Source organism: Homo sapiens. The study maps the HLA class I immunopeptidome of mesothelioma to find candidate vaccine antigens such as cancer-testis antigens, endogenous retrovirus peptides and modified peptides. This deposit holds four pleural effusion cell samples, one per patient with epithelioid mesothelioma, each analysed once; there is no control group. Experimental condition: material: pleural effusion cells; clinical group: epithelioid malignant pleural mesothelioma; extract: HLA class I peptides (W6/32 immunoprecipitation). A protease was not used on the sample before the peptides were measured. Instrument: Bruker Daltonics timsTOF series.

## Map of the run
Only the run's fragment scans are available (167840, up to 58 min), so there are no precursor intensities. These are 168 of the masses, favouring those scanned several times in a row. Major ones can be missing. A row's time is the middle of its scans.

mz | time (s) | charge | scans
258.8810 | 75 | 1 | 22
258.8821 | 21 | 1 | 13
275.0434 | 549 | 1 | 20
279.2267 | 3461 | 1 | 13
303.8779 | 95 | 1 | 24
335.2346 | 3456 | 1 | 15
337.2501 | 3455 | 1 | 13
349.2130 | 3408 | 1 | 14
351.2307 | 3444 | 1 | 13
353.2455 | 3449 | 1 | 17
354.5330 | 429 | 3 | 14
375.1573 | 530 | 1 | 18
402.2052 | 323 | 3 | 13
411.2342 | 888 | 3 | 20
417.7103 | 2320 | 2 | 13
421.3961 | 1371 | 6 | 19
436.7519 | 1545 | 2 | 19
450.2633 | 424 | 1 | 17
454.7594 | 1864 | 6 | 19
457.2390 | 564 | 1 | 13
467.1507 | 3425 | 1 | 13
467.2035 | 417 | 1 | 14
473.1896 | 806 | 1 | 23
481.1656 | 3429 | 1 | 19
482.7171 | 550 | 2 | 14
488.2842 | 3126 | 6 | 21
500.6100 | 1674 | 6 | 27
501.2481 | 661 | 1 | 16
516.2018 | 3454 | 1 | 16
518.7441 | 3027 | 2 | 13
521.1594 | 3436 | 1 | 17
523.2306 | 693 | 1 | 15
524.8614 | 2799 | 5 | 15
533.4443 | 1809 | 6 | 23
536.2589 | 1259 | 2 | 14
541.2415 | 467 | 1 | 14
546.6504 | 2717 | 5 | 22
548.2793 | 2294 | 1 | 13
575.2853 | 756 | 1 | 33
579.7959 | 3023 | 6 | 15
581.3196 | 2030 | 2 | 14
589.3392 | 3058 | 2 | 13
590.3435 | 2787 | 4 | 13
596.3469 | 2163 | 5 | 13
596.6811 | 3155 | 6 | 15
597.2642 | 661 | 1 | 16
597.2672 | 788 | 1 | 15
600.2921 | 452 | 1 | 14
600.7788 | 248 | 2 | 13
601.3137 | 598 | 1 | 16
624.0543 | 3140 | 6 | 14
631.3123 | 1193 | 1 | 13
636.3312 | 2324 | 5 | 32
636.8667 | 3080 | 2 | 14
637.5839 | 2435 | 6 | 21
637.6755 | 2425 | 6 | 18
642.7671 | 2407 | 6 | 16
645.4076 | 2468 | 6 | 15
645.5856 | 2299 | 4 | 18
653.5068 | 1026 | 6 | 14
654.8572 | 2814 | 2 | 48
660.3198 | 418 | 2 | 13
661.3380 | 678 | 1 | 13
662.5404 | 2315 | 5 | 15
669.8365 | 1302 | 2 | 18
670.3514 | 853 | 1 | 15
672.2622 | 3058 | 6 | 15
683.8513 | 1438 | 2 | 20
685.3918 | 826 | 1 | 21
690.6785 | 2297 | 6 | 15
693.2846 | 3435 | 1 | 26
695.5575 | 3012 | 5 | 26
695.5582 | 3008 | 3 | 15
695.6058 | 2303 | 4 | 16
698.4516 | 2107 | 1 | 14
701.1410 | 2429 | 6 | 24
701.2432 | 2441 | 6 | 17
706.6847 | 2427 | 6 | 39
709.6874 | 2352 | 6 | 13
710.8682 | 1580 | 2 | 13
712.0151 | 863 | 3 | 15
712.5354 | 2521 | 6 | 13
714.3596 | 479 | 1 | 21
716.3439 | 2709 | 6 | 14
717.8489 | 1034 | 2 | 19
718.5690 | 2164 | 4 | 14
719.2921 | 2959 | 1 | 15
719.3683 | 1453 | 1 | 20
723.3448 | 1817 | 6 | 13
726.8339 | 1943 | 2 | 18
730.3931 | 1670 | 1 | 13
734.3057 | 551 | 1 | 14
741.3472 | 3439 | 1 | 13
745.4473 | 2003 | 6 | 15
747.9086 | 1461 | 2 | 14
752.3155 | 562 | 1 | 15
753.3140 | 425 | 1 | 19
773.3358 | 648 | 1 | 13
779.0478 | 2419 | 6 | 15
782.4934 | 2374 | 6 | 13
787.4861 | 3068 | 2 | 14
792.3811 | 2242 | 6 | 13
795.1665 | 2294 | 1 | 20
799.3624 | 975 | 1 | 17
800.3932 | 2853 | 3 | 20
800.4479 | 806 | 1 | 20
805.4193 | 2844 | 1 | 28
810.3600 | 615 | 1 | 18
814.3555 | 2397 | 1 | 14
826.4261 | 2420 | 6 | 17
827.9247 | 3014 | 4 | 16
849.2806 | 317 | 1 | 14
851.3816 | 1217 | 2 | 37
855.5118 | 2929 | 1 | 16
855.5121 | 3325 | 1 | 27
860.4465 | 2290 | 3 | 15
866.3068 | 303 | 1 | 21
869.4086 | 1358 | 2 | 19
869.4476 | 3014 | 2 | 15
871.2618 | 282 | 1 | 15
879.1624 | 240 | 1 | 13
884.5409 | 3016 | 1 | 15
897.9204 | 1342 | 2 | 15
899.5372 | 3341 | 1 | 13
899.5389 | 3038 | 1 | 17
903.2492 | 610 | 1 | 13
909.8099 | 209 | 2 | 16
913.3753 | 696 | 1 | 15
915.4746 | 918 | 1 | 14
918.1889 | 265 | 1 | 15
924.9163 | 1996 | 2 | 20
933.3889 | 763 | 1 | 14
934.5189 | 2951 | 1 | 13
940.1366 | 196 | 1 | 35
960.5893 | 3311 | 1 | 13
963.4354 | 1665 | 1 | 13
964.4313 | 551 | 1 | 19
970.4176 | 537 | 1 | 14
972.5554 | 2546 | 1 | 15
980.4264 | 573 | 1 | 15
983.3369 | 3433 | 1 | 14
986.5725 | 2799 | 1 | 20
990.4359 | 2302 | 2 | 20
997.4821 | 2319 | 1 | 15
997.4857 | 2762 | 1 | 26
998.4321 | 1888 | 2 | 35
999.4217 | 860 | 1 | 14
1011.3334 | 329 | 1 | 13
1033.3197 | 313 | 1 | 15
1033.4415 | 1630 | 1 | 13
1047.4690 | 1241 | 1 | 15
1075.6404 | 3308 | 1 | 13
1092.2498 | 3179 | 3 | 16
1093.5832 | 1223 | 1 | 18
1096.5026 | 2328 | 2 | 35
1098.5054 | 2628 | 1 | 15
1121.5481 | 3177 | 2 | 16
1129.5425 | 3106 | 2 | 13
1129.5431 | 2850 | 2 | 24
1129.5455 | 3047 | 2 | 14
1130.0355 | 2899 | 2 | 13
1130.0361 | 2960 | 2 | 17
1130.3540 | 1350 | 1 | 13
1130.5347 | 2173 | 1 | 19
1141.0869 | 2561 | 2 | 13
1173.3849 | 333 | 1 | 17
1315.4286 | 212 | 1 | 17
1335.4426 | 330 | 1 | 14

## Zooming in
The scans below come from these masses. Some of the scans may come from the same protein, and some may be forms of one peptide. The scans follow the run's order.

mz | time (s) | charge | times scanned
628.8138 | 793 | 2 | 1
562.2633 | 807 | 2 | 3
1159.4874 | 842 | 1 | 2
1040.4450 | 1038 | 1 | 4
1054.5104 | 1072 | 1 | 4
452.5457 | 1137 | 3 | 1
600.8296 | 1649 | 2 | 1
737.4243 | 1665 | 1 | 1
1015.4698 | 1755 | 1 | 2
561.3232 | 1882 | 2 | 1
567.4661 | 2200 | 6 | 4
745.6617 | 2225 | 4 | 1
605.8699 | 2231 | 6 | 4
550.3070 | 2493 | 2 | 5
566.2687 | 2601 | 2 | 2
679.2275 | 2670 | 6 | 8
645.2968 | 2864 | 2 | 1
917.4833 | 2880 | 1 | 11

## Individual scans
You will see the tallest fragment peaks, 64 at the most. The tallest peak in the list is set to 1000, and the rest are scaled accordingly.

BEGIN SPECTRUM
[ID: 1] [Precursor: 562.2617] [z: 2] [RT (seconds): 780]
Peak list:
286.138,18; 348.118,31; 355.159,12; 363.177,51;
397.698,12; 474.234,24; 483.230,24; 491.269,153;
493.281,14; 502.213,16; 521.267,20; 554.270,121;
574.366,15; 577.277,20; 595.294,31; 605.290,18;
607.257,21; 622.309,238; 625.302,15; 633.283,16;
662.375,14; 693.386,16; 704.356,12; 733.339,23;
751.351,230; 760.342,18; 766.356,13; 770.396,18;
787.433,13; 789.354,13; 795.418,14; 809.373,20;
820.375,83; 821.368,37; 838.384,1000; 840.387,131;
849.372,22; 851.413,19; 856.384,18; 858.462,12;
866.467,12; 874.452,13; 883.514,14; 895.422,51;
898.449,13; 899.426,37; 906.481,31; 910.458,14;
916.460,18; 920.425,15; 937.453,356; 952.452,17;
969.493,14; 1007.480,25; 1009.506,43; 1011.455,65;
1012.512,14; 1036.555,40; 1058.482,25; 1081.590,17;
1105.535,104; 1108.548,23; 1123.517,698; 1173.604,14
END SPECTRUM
Top candidate: DAVSEMKMGR - 0.99
From: E3 ubiquitin-protein ligase PDZRN3 (PDZRN3, Q9UPQ7) (or a close relative)
Assignments:
ion	m/z
y3	363.18
y4	491.27
y5	622.31
y6	751.35
y7	838.38
y8	937.45
b3	286.14
b5	502.21
y5-NH3	605.29
y6-H2O	733.34
y7-H2O	820.38
y7-NH3	821.37
y8-NH3	920.43
b4-H2O	355.16
prec	1123.52
SEM internal	348.12

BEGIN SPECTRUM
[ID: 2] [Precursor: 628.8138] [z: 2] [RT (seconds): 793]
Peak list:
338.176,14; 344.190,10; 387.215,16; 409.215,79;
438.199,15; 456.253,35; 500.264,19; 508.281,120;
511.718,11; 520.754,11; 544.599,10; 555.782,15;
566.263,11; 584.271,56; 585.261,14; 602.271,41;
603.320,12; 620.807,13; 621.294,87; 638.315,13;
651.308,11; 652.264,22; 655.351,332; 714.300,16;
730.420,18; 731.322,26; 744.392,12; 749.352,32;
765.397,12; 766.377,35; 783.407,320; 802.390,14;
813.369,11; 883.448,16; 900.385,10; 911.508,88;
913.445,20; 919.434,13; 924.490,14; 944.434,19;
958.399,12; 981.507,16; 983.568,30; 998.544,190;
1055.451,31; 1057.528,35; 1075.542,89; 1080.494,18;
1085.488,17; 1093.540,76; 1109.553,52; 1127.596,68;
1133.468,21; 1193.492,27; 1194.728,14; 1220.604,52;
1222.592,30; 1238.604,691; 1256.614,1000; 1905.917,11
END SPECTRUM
Top candidate: EESKQFVARY - 0.99
From: Protein mono-ADP-ribosyltransferase PARP9 (PARP9, Q8IXQ6)
Assignments:
ion	m/z
y2	338.18
y3	409.22
y4	508.28
y5	655.35
y6	783.41
y7	911.51
y7^2+	456.25
y8	998.54
b5	602.27
b6	749.35
b8	919.43
b9	1075.54
y5-NH3	638.32
y6-NH3	766.38
y8-NH3	981.51
y9-H2O	1109.55
y9-NH3^2+	555.78
b5-H2O	584.27
b6-H2O	731.32
b9-H2O	1057.53
prec	1256.61
SKQ internal	344.19

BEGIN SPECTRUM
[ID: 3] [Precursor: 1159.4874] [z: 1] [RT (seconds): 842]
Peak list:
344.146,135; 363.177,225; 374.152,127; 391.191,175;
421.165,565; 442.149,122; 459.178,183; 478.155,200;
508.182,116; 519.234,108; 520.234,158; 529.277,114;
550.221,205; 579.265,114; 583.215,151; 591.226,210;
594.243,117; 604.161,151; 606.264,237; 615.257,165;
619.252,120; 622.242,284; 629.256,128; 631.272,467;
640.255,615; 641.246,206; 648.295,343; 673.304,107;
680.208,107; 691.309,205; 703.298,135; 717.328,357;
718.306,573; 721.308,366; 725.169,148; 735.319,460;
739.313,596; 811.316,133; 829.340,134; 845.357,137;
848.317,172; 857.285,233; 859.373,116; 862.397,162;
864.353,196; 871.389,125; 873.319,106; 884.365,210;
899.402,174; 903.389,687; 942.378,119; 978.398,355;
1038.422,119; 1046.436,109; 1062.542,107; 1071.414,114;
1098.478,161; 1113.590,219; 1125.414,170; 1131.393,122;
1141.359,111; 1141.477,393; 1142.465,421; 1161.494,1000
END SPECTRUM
Top candidate: QEYVQSQDY - 0.99
From: Protein mono-ADP-ribosyltransferase PARP9 (PARP9, Q8IXQ6)
Assignments:
ion	m/z
y5	640.26
y6	739.31
b3	421.17
b4	520.23
b5	648.30
b6	735.32
b8	978.40
y5-H2O	622.24
y6-H2O	721.31
y7-H2O	884.37
b5-NH3	631.27
b7-H2O	845.36
prec-H2O	1141.48
QSQ internal	344.15
YVQ internal	391.19
QSQD internal	459.18
prec-H2O M+1	1142.47

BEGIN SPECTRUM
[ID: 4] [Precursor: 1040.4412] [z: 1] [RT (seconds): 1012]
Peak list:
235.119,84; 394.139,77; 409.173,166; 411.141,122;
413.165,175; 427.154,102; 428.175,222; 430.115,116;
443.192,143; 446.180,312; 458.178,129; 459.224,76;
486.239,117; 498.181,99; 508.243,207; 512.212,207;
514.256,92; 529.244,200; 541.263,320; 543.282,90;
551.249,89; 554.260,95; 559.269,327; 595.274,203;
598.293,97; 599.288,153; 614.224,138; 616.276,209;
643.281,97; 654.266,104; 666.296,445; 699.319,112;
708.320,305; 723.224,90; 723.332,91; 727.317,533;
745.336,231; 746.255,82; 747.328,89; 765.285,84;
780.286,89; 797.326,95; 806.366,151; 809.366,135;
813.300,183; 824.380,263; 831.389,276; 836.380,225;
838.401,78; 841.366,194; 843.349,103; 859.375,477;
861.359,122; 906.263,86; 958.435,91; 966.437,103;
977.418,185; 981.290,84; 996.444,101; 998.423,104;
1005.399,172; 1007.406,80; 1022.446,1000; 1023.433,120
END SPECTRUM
Top candidate: SETGALGENY - 0.99
From: Protein mono-ADP-ribosyltransferase PARP9 (PARP9, Q8IXQ6)
Assignments:
ion	m/z
y5	595.27
y6	666.30
y7	723.33
y8	824.38
b5	446.18
b6	559.27
b7	616.28
b8	745.34
b9	859.38
y8-H2O	806.37
b5-H2O	428.18
b6-H2O	541.26
b7-H2O	598.29
b8-H2O	727.32
b9-H2O	841.37
a9	831.39
prec-H2O	1022.45
prec-NH3	1023.43

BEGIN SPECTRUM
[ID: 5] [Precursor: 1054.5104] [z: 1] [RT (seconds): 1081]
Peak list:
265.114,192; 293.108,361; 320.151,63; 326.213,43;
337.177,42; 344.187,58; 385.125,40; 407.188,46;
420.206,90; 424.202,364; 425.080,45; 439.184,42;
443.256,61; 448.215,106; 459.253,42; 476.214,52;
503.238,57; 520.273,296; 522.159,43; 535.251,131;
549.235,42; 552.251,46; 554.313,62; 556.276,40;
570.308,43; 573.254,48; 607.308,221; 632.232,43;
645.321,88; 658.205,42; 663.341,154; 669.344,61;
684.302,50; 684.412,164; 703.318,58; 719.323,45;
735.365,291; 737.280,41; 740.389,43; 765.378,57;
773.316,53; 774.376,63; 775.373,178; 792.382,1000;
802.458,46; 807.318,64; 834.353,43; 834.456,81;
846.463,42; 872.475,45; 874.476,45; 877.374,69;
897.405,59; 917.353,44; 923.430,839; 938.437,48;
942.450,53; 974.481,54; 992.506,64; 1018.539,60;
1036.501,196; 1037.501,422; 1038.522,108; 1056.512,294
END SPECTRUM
Top candidate: GYVQSKEMI - 0.99
From: 26S proteasome non-ATPase regulatory subunit 3 (PSMD3, O43242)
Assignments:
ion	m/z
y4	520.27
y5	607.31
y6	735.37
b3	320.15
b4	448.22
b5	535.25
b6	663.34
b7	792.38
b8	923.43
y4-NH3	503.24
b6-H2O	645.32
b7-H2O	774.38
b7-NH3	775.37
prec-H2O	1036.50
prec-NH3	1037.50
QSK internal	344.19
VQSK internal	443.26
SKEM internal	476.21

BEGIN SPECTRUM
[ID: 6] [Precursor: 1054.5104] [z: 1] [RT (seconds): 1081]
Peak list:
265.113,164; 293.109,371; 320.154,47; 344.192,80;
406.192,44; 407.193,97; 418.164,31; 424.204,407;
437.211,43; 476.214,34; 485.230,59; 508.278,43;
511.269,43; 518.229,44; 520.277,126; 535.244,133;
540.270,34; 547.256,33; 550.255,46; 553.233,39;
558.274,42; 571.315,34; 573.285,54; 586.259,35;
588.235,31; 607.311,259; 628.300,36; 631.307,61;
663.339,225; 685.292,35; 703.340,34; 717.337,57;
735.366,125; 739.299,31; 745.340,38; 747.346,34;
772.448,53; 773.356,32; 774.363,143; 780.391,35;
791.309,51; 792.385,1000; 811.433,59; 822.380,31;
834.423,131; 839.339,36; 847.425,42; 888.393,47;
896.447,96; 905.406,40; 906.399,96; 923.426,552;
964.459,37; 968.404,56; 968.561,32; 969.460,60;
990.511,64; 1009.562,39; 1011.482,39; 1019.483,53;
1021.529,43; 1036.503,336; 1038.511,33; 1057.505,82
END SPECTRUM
The same precursor as scan 5 and at about the same time. The peaks in common include scan 5's b3, b5, b6, b7, b8, y4, y5 and y6.
Top candidate: GYVQSKEMI - 0.99
From: 26S proteasome non-ATPase regulatory subunit 3 (PSMD3, O43242)
Assignments:
ion	m/z
y4	520.28
y5	607.31
y6	735.37
y7	834.42
b3	320.15
b5	535.24
b6	663.34
b7	792.39
b8	923.43
y6-H2O	717.34
b5-NH3	518.23
b7-H2O	774.36
b8-H2O	905.41
b8-NH3	906.40
prec-H2O	1036.50
QSK internal	344.19
SKEM internal	476.21

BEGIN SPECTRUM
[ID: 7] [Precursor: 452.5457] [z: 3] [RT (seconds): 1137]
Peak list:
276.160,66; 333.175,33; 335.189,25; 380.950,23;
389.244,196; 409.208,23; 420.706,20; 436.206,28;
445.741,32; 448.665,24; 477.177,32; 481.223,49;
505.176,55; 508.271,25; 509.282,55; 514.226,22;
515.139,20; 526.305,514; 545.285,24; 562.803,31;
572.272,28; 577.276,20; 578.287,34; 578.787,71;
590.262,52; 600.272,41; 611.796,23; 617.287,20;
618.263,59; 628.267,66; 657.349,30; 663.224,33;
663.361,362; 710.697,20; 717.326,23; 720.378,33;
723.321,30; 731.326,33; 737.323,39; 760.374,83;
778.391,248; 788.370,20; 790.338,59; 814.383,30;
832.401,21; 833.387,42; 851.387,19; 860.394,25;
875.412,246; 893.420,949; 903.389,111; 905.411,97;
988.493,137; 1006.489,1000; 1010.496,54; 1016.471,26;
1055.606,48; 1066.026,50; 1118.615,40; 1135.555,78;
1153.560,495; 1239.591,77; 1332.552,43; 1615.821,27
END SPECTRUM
Top candidate: DSFLDDHHLTR - 0.99
From: 5'-AMP-activated protein kinase catalytic subunit alpha-1 (PRKAA1, Q13131)
Assignments:
ion	m/z
y2	276.16
y3	389.24
y4	526.31
y5	663.36
y6	778.39
y7	893.42
y8	1006.49
y9	1153.56
y9^2+	577.28
y4-NH3	509.28
y6-H2O	760.37
y7-H2O	875.41
y8-H2O	988.49
y9-H2O	1135.56
y10-H2O^2+	611.80
DDHH internal	505.18

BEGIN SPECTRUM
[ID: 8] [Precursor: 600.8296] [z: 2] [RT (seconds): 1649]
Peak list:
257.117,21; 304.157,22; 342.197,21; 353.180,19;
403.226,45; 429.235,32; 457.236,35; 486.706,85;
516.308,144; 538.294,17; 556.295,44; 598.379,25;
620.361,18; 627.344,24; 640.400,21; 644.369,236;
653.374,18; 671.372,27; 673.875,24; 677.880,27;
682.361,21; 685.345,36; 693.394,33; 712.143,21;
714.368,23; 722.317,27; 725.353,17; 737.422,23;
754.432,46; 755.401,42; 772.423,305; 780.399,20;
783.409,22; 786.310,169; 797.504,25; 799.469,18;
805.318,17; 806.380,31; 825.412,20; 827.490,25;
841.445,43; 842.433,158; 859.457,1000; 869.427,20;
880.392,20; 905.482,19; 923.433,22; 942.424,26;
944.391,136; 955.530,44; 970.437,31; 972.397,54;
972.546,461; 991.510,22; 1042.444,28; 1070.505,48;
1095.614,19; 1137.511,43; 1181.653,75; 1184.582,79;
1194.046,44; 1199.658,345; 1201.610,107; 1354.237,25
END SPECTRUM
Top candidate: DIISQQLVER - 0.99
From: Mitochondrial inner membrane protein Mpv17 (MPV17, P39210)
Assignments:
ion	m/z
y2	304.16
y3	403.23
y4	516.31
y5	644.37
y6	772.42
y7	859.46
y8	972.55
b3	342.20
b4	429.24
b6	685.35
y5-NH3	627.34
y6-NH3	755.40
y7-H2O	841.45
y7-NH3	842.43
y8-NH3	955.53
QQ internal	257.12
ISQQ internal	457.24

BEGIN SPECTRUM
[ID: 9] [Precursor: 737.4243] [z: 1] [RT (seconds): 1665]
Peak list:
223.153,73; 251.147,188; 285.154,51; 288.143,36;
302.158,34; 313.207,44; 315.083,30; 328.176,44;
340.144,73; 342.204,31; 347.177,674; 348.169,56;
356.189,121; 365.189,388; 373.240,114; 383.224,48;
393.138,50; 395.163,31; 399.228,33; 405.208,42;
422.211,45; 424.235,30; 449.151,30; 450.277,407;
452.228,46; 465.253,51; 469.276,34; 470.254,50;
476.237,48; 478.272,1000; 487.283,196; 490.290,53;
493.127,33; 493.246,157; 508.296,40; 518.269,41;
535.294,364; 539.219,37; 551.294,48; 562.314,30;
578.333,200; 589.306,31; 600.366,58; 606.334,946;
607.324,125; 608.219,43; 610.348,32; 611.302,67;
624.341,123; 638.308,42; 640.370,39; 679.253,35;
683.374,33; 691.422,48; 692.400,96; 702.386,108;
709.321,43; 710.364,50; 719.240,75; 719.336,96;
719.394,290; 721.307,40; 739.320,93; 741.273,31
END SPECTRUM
Top candidate: HINIGAL - 0.90
Assignments:
ion	m/z
y4	373.24
y5	487.28
y6	600.37
b2	251.15
b3	365.19
b4	478.27
b5	535.29
b6	606.33
y5-NH3	470.25
b5-NH3	518.27
b6-NH3	589.31
a2	223.15
a4	450.28
a6	578.33
NIG internal	285.15
NIGA internal	356.19

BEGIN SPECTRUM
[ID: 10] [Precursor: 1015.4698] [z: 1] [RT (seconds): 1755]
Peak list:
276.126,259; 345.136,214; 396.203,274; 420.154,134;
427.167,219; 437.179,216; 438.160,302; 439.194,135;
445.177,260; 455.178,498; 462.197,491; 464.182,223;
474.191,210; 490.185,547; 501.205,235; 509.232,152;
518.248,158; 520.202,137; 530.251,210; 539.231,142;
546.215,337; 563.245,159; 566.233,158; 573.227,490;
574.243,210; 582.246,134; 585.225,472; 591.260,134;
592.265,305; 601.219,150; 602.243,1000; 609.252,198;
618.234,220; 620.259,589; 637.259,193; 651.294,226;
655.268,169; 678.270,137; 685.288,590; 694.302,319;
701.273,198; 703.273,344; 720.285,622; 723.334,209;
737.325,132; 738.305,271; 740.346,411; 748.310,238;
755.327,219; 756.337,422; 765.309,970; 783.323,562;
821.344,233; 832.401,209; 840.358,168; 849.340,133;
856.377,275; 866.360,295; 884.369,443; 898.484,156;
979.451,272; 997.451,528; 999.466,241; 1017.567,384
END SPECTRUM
Top candidate: FQADGTYTL - 0.99
From: 26S proteasome non-ATPase regulatory subunit 3 (PSMD3, O43242)
Assignments:
ion	m/z
y3	396.20
y7	740.35
b2	276.13
b4	462.20
b6	620.26
b7	783.32
b8	884.37
y6-H2O	651.29
b4-NH3	445.18
b5-H2O	501.21
b6-H2O	602.24
b7-H2O	765.31
b8-H2O	866.36
a6	592.27
a7	755.33
a8	856.38
prec-H2O	997.45
ADGT internal	345.14

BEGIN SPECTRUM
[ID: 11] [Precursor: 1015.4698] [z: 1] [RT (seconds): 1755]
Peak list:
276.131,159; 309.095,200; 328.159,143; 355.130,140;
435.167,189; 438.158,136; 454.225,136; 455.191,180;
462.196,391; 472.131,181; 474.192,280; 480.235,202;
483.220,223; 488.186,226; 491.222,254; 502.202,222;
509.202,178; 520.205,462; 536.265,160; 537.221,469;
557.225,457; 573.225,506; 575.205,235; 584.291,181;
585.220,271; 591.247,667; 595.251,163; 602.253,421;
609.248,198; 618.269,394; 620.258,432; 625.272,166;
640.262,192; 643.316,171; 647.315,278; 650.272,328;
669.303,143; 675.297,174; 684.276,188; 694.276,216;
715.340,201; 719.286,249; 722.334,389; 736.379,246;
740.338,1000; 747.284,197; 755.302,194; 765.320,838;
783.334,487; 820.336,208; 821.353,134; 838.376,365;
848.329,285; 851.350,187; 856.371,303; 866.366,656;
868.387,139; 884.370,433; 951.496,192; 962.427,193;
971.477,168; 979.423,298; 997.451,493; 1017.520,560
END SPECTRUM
Same precursor as scan 10 and at about the same time. Recurring here: scan 10's b2, b4, b6, b7, b8 and y7.
Top candidate: FQADGTYTL - 0.99
From: 26S proteasome non-ATPase regulatory subunit 3 (PSMD3, O43242)
Assignments:
ion	m/z
y6	669.30
y7	740.34
y8	868.39
b2	276.13
b4	462.20
b6	620.26
b7	783.33
b8	884.37
y5-H2O	536.27
y7-H2O	722.33
b6-H2O	602.25
b7-H2O	765.32
b8-H2O	866.37
a8	856.37
prec-H2O	997.45

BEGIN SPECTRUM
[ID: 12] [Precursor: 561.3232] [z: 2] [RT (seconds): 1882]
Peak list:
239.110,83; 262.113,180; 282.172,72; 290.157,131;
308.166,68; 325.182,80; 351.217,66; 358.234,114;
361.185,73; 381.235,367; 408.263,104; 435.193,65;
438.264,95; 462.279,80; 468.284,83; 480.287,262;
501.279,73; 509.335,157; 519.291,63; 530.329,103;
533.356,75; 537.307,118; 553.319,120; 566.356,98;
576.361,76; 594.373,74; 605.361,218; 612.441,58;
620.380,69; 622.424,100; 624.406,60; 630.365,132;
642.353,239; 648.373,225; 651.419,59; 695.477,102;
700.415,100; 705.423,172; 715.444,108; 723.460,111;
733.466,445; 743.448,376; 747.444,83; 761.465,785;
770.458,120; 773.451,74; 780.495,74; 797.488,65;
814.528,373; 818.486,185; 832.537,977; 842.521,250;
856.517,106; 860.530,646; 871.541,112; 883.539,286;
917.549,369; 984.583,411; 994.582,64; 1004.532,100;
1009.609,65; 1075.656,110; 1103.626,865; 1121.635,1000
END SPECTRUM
Top candidate: HTIKPALVGW - 0.99
From: Kynureninase (KYNU, Q16719)
Assignments:
ion	m/z
y2	262.11
y3	361.19
y6	642.35
y7	770.46
y8	883.54
y9	984.58
b2	239.11
b4	480.29
b6	648.37
b7	761.47
b7^2+	381.24
b8	860.53
b9	917.55
b4-H2O	462.28
b6-H2O	630.37
b7-H2O	743.45
b8-H2O	842.52
a6	620.38
a7	733.47
a8	832.54
prec	1121.64
PALVG internal	438.26

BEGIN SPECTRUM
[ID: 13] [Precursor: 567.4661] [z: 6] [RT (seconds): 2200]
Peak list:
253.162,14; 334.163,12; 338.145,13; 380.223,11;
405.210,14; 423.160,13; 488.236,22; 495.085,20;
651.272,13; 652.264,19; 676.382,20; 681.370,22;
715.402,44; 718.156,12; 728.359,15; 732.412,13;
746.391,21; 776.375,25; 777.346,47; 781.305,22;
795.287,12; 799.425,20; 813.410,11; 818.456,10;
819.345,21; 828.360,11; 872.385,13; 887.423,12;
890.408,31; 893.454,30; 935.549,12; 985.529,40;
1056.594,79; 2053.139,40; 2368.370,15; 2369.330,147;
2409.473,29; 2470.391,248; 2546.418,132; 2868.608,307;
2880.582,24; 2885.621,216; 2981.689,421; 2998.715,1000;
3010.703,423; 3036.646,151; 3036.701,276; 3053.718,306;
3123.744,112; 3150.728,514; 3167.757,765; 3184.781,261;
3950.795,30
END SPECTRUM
Top candidate: no peptide assigned

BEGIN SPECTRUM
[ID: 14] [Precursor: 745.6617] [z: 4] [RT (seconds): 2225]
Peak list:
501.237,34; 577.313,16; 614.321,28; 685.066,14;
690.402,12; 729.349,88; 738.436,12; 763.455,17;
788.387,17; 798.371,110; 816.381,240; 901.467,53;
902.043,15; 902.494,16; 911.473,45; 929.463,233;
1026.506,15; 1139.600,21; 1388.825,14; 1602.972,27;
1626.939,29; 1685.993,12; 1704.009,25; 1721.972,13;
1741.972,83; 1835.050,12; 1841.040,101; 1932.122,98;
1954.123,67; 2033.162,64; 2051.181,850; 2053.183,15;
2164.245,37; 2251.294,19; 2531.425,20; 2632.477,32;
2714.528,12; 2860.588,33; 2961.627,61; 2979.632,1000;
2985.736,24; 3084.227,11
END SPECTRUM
Top candidate: none found

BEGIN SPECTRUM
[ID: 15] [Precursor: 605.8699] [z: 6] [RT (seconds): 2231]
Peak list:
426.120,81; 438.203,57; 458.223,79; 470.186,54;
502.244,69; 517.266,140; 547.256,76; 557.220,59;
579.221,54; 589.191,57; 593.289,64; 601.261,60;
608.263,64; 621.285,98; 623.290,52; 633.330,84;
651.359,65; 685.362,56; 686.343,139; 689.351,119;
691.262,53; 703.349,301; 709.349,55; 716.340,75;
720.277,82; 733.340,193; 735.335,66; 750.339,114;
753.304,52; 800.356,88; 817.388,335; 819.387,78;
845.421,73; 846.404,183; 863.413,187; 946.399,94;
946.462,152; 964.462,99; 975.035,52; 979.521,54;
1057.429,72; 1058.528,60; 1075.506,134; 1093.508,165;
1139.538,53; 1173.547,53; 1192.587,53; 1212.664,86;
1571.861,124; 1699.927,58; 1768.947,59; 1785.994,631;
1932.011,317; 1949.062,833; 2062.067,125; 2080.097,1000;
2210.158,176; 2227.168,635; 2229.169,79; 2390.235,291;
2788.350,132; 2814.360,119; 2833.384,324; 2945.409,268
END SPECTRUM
Top candidate: unassigned

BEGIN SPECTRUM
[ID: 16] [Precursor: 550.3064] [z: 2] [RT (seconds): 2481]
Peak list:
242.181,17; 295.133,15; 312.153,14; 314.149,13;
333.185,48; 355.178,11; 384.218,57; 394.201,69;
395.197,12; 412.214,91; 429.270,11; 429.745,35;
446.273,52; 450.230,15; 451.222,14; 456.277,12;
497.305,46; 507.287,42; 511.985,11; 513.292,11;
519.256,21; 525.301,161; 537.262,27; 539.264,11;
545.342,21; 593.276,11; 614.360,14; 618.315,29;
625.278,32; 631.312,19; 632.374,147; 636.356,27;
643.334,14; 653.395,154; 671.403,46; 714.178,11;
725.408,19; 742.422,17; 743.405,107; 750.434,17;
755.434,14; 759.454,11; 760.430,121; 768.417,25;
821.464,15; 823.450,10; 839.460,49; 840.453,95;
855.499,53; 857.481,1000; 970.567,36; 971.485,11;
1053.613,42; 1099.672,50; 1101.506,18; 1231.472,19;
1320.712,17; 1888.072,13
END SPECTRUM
Top candidate: ELPQSVLKW - 0.99
From: Serine/threonine-protein kinase VRK2 (VRK2, Q86Y07)
Assignments:
ion	m/z
y2	333.19
y3	446.27
y4	545.34
y5	632.37
y6	760.43
y7	857.48
y8	970.57
y5-H2O	614.36
y6-H2O	742.42
y6-NH3	743.41
y7-NH3	840.45
b4-H2O	450.23
b5-H2O	537.26
LK internal	242.18
PQSV internal	412.21
PQSVL internal	525.30
PQSVLK internal	653.40

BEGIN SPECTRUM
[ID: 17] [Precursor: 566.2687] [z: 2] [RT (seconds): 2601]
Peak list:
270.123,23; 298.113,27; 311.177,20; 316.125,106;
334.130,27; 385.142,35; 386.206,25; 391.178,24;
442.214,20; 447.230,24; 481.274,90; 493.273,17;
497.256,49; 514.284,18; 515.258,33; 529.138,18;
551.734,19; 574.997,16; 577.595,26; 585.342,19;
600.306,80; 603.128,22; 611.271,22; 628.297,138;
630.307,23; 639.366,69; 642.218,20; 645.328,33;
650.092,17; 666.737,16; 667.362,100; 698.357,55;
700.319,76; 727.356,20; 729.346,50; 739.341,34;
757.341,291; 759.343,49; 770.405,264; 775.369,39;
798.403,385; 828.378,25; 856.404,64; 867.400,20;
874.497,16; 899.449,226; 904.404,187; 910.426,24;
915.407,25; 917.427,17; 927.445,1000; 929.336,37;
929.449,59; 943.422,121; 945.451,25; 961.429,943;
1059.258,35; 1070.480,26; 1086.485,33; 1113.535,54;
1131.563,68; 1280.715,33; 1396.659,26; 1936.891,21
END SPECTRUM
Top candidate: AVGPRWMEW - 0.99
From: Protein mono-ADP-ribosyltransferase PARP9 (PARP9, Q8IXQ6)
Assignments:
ion	m/z
y6	904.40
y7	961.43
b6	667.36
b7	798.40
b8	927.45
y2-H2O	316.13
y7-H2O	943.42
b8-NH3	910.43
a6	639.37
a7	770.41
a8	899.45
GPR internal	311.18
GPRW internal	497.26
PRWME internal	700.32

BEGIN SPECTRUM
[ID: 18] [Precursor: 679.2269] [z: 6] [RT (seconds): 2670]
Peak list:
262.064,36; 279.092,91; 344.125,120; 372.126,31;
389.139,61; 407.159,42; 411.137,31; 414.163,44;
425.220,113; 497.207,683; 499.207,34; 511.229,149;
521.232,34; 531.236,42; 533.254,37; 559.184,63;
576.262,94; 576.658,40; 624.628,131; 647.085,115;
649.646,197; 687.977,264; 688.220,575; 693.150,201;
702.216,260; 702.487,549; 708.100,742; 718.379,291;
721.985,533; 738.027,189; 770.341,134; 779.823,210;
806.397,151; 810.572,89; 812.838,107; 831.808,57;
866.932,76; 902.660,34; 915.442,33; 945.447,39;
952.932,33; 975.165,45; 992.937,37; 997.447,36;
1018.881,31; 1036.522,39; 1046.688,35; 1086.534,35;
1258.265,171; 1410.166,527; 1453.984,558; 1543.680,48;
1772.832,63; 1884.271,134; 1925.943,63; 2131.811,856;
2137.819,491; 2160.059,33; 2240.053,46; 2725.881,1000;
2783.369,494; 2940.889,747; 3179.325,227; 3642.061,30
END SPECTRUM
Top candidate: no confident match

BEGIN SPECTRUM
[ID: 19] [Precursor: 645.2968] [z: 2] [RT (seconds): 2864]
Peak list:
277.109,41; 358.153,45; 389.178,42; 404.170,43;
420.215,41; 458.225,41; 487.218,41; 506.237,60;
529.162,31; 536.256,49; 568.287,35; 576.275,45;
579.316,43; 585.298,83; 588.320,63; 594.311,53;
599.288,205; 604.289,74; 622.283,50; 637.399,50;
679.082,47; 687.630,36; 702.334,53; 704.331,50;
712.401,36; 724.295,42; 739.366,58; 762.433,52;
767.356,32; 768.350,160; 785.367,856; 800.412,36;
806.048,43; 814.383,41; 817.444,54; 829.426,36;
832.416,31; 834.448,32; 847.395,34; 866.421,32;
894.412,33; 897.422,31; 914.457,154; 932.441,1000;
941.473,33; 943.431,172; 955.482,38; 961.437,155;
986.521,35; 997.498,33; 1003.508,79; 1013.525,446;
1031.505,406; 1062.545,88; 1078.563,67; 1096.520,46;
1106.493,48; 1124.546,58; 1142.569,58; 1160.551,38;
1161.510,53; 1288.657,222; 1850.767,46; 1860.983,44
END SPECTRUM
Top candidate: EEVFWRNYF - 0.99
From: Synapse-associated protein 1 (SYAP1, Q96A49)
Assignments:
ion	m/z
y4	599.29
y5	785.37
y6	932.44
y7	1031.51
y8	1160.55
b3	358.15
b6	847.40
b7	961.44
b8	1124.55
y5-NH3	768.35
y6-NH3^2+	458.23
y8-H2O	1142.57
b4-H2O	487.22
b6-H2O	829.43
b7-H2O	943.43
b8-H2O	1106.49
a8	1096.52
FWRN internal	604.29

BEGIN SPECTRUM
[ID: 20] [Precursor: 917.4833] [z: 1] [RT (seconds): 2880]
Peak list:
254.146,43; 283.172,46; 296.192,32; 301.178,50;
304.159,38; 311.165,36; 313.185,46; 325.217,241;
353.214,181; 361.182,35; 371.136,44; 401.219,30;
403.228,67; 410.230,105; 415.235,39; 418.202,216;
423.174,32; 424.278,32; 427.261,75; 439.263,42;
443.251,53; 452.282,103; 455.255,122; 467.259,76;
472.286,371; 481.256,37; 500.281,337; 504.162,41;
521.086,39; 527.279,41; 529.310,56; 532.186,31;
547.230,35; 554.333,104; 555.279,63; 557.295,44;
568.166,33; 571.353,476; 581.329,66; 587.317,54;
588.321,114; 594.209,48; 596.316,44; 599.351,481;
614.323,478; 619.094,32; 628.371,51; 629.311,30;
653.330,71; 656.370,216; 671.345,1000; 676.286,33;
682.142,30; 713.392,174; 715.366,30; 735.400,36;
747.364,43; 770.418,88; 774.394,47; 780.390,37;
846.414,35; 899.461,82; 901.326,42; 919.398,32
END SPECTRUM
Top candidate: FVGPVVGGW - 0.99
From: Mitochondrial inner membrane protein Mpv17 (MPV17, P39210)
Assignments:
ion	m/z
y4	418.20
y6	614.32
y7	671.35
y8	770.42
b3	304.16
b4	401.22
b5	500.28
b6	599.35
b7	656.37
b8	713.39
a5	472.29
a6	571.35
a7	628.37
prec-H2O	899.46
VGP internal	254.15
PVV internal	296.19
VVGG internal	313.19
VGPV internal	353.21
PVVGG internal	410.23

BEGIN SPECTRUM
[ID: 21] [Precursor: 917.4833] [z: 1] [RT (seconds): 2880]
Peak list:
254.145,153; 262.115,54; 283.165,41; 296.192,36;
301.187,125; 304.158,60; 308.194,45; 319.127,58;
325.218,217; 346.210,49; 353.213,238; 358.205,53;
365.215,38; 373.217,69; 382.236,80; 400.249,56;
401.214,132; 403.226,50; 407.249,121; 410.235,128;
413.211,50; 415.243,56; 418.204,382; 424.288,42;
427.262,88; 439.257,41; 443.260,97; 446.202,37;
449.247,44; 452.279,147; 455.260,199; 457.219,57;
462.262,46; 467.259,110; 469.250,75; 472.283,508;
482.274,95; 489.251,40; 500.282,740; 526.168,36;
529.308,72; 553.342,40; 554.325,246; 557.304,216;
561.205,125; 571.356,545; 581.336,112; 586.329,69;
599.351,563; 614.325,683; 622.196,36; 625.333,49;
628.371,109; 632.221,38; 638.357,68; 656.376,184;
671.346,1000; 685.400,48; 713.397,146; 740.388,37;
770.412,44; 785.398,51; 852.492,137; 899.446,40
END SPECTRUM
Same precursor as scan 20 and at about the same time. Shared peaks include that scan's b5, b6, b7, b8, y4, y6, y7 and y8.
Top candidate: FVGPVVGGW - 0.99
From: Mitochondrial inner membrane protein Mpv17 (MPV17, P39210)
Assignments:
ion	m/z
y2	262.12
y4	418.20
y6	614.33
y7	671.35
y8	770.41
b3	304.16
b4	401.21
b5	500.28
b6	599.35
b7	656.38
b8	713.40
b5-H2O	482.27
b6-H2O	581.34
b7-H2O	638.36
a4	373.22
a5	472.28
a6	571.36
a7	628.37
a8	685.40
VGP internal	254.15
PVV internal	296.19
VGPV internal	353.21
PVVGG internal	410.24

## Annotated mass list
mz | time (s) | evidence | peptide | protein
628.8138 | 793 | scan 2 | EESKQFVARY | PARP9
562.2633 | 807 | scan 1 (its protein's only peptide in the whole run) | DAVSEMKMGR | PDZRN3 (or a close relative) (rests on one peptide)
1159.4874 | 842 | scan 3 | QEYVQSQDY | PARP9
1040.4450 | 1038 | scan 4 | SETGALGENY | PARP9
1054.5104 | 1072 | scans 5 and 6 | GYVQSKEMI | PSMD3
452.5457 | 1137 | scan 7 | DSFLDDHHLTR | PRKAA1
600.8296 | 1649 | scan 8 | DIISQQLVER | MPV17
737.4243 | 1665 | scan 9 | HINIGAL | -
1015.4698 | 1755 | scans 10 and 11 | FQADGTYTL | PSMD3
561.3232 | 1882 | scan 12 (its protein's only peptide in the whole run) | HTIKPALVGW | KYNU (rests on one peptide)
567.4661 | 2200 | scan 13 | unlabelled | -
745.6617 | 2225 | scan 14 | unlabelled | -
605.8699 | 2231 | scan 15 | unlabelled | -
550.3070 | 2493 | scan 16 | ELPQSVLKW | VRK2
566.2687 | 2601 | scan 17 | AVGPRWMEW | PARP9
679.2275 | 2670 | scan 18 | unlabelled | -
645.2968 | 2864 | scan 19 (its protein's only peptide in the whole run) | EEVFWRNYF | SYAP1 (rests on one peptide)
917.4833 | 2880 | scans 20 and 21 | FVGPVVGGW | MPV17

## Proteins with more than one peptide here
- Scans 2, 3, 4 and 17: 4 peptides of Protein mono-ADP-ribosyltransferase PARP9 (PARP9, Q8IXQ6). These scans cover residues 51-60, 163-172, 196-204 and 823-831 of its 854 residues.
- Scans 5, 6, 10 and 11: 2 peptides of 26S proteasome non-ATPase regulatory subunit 3 (PSMD3, O43242). These scans cover residues 386-394 and 456-464 of its 534 residues.
- Scans 8, 20 and 21: 2 peptides of Mitochondrial inner membrane protein Mpv17 (MPV17, P39210). These scans cover residues 31-40 and 61-69 of its 176 residues.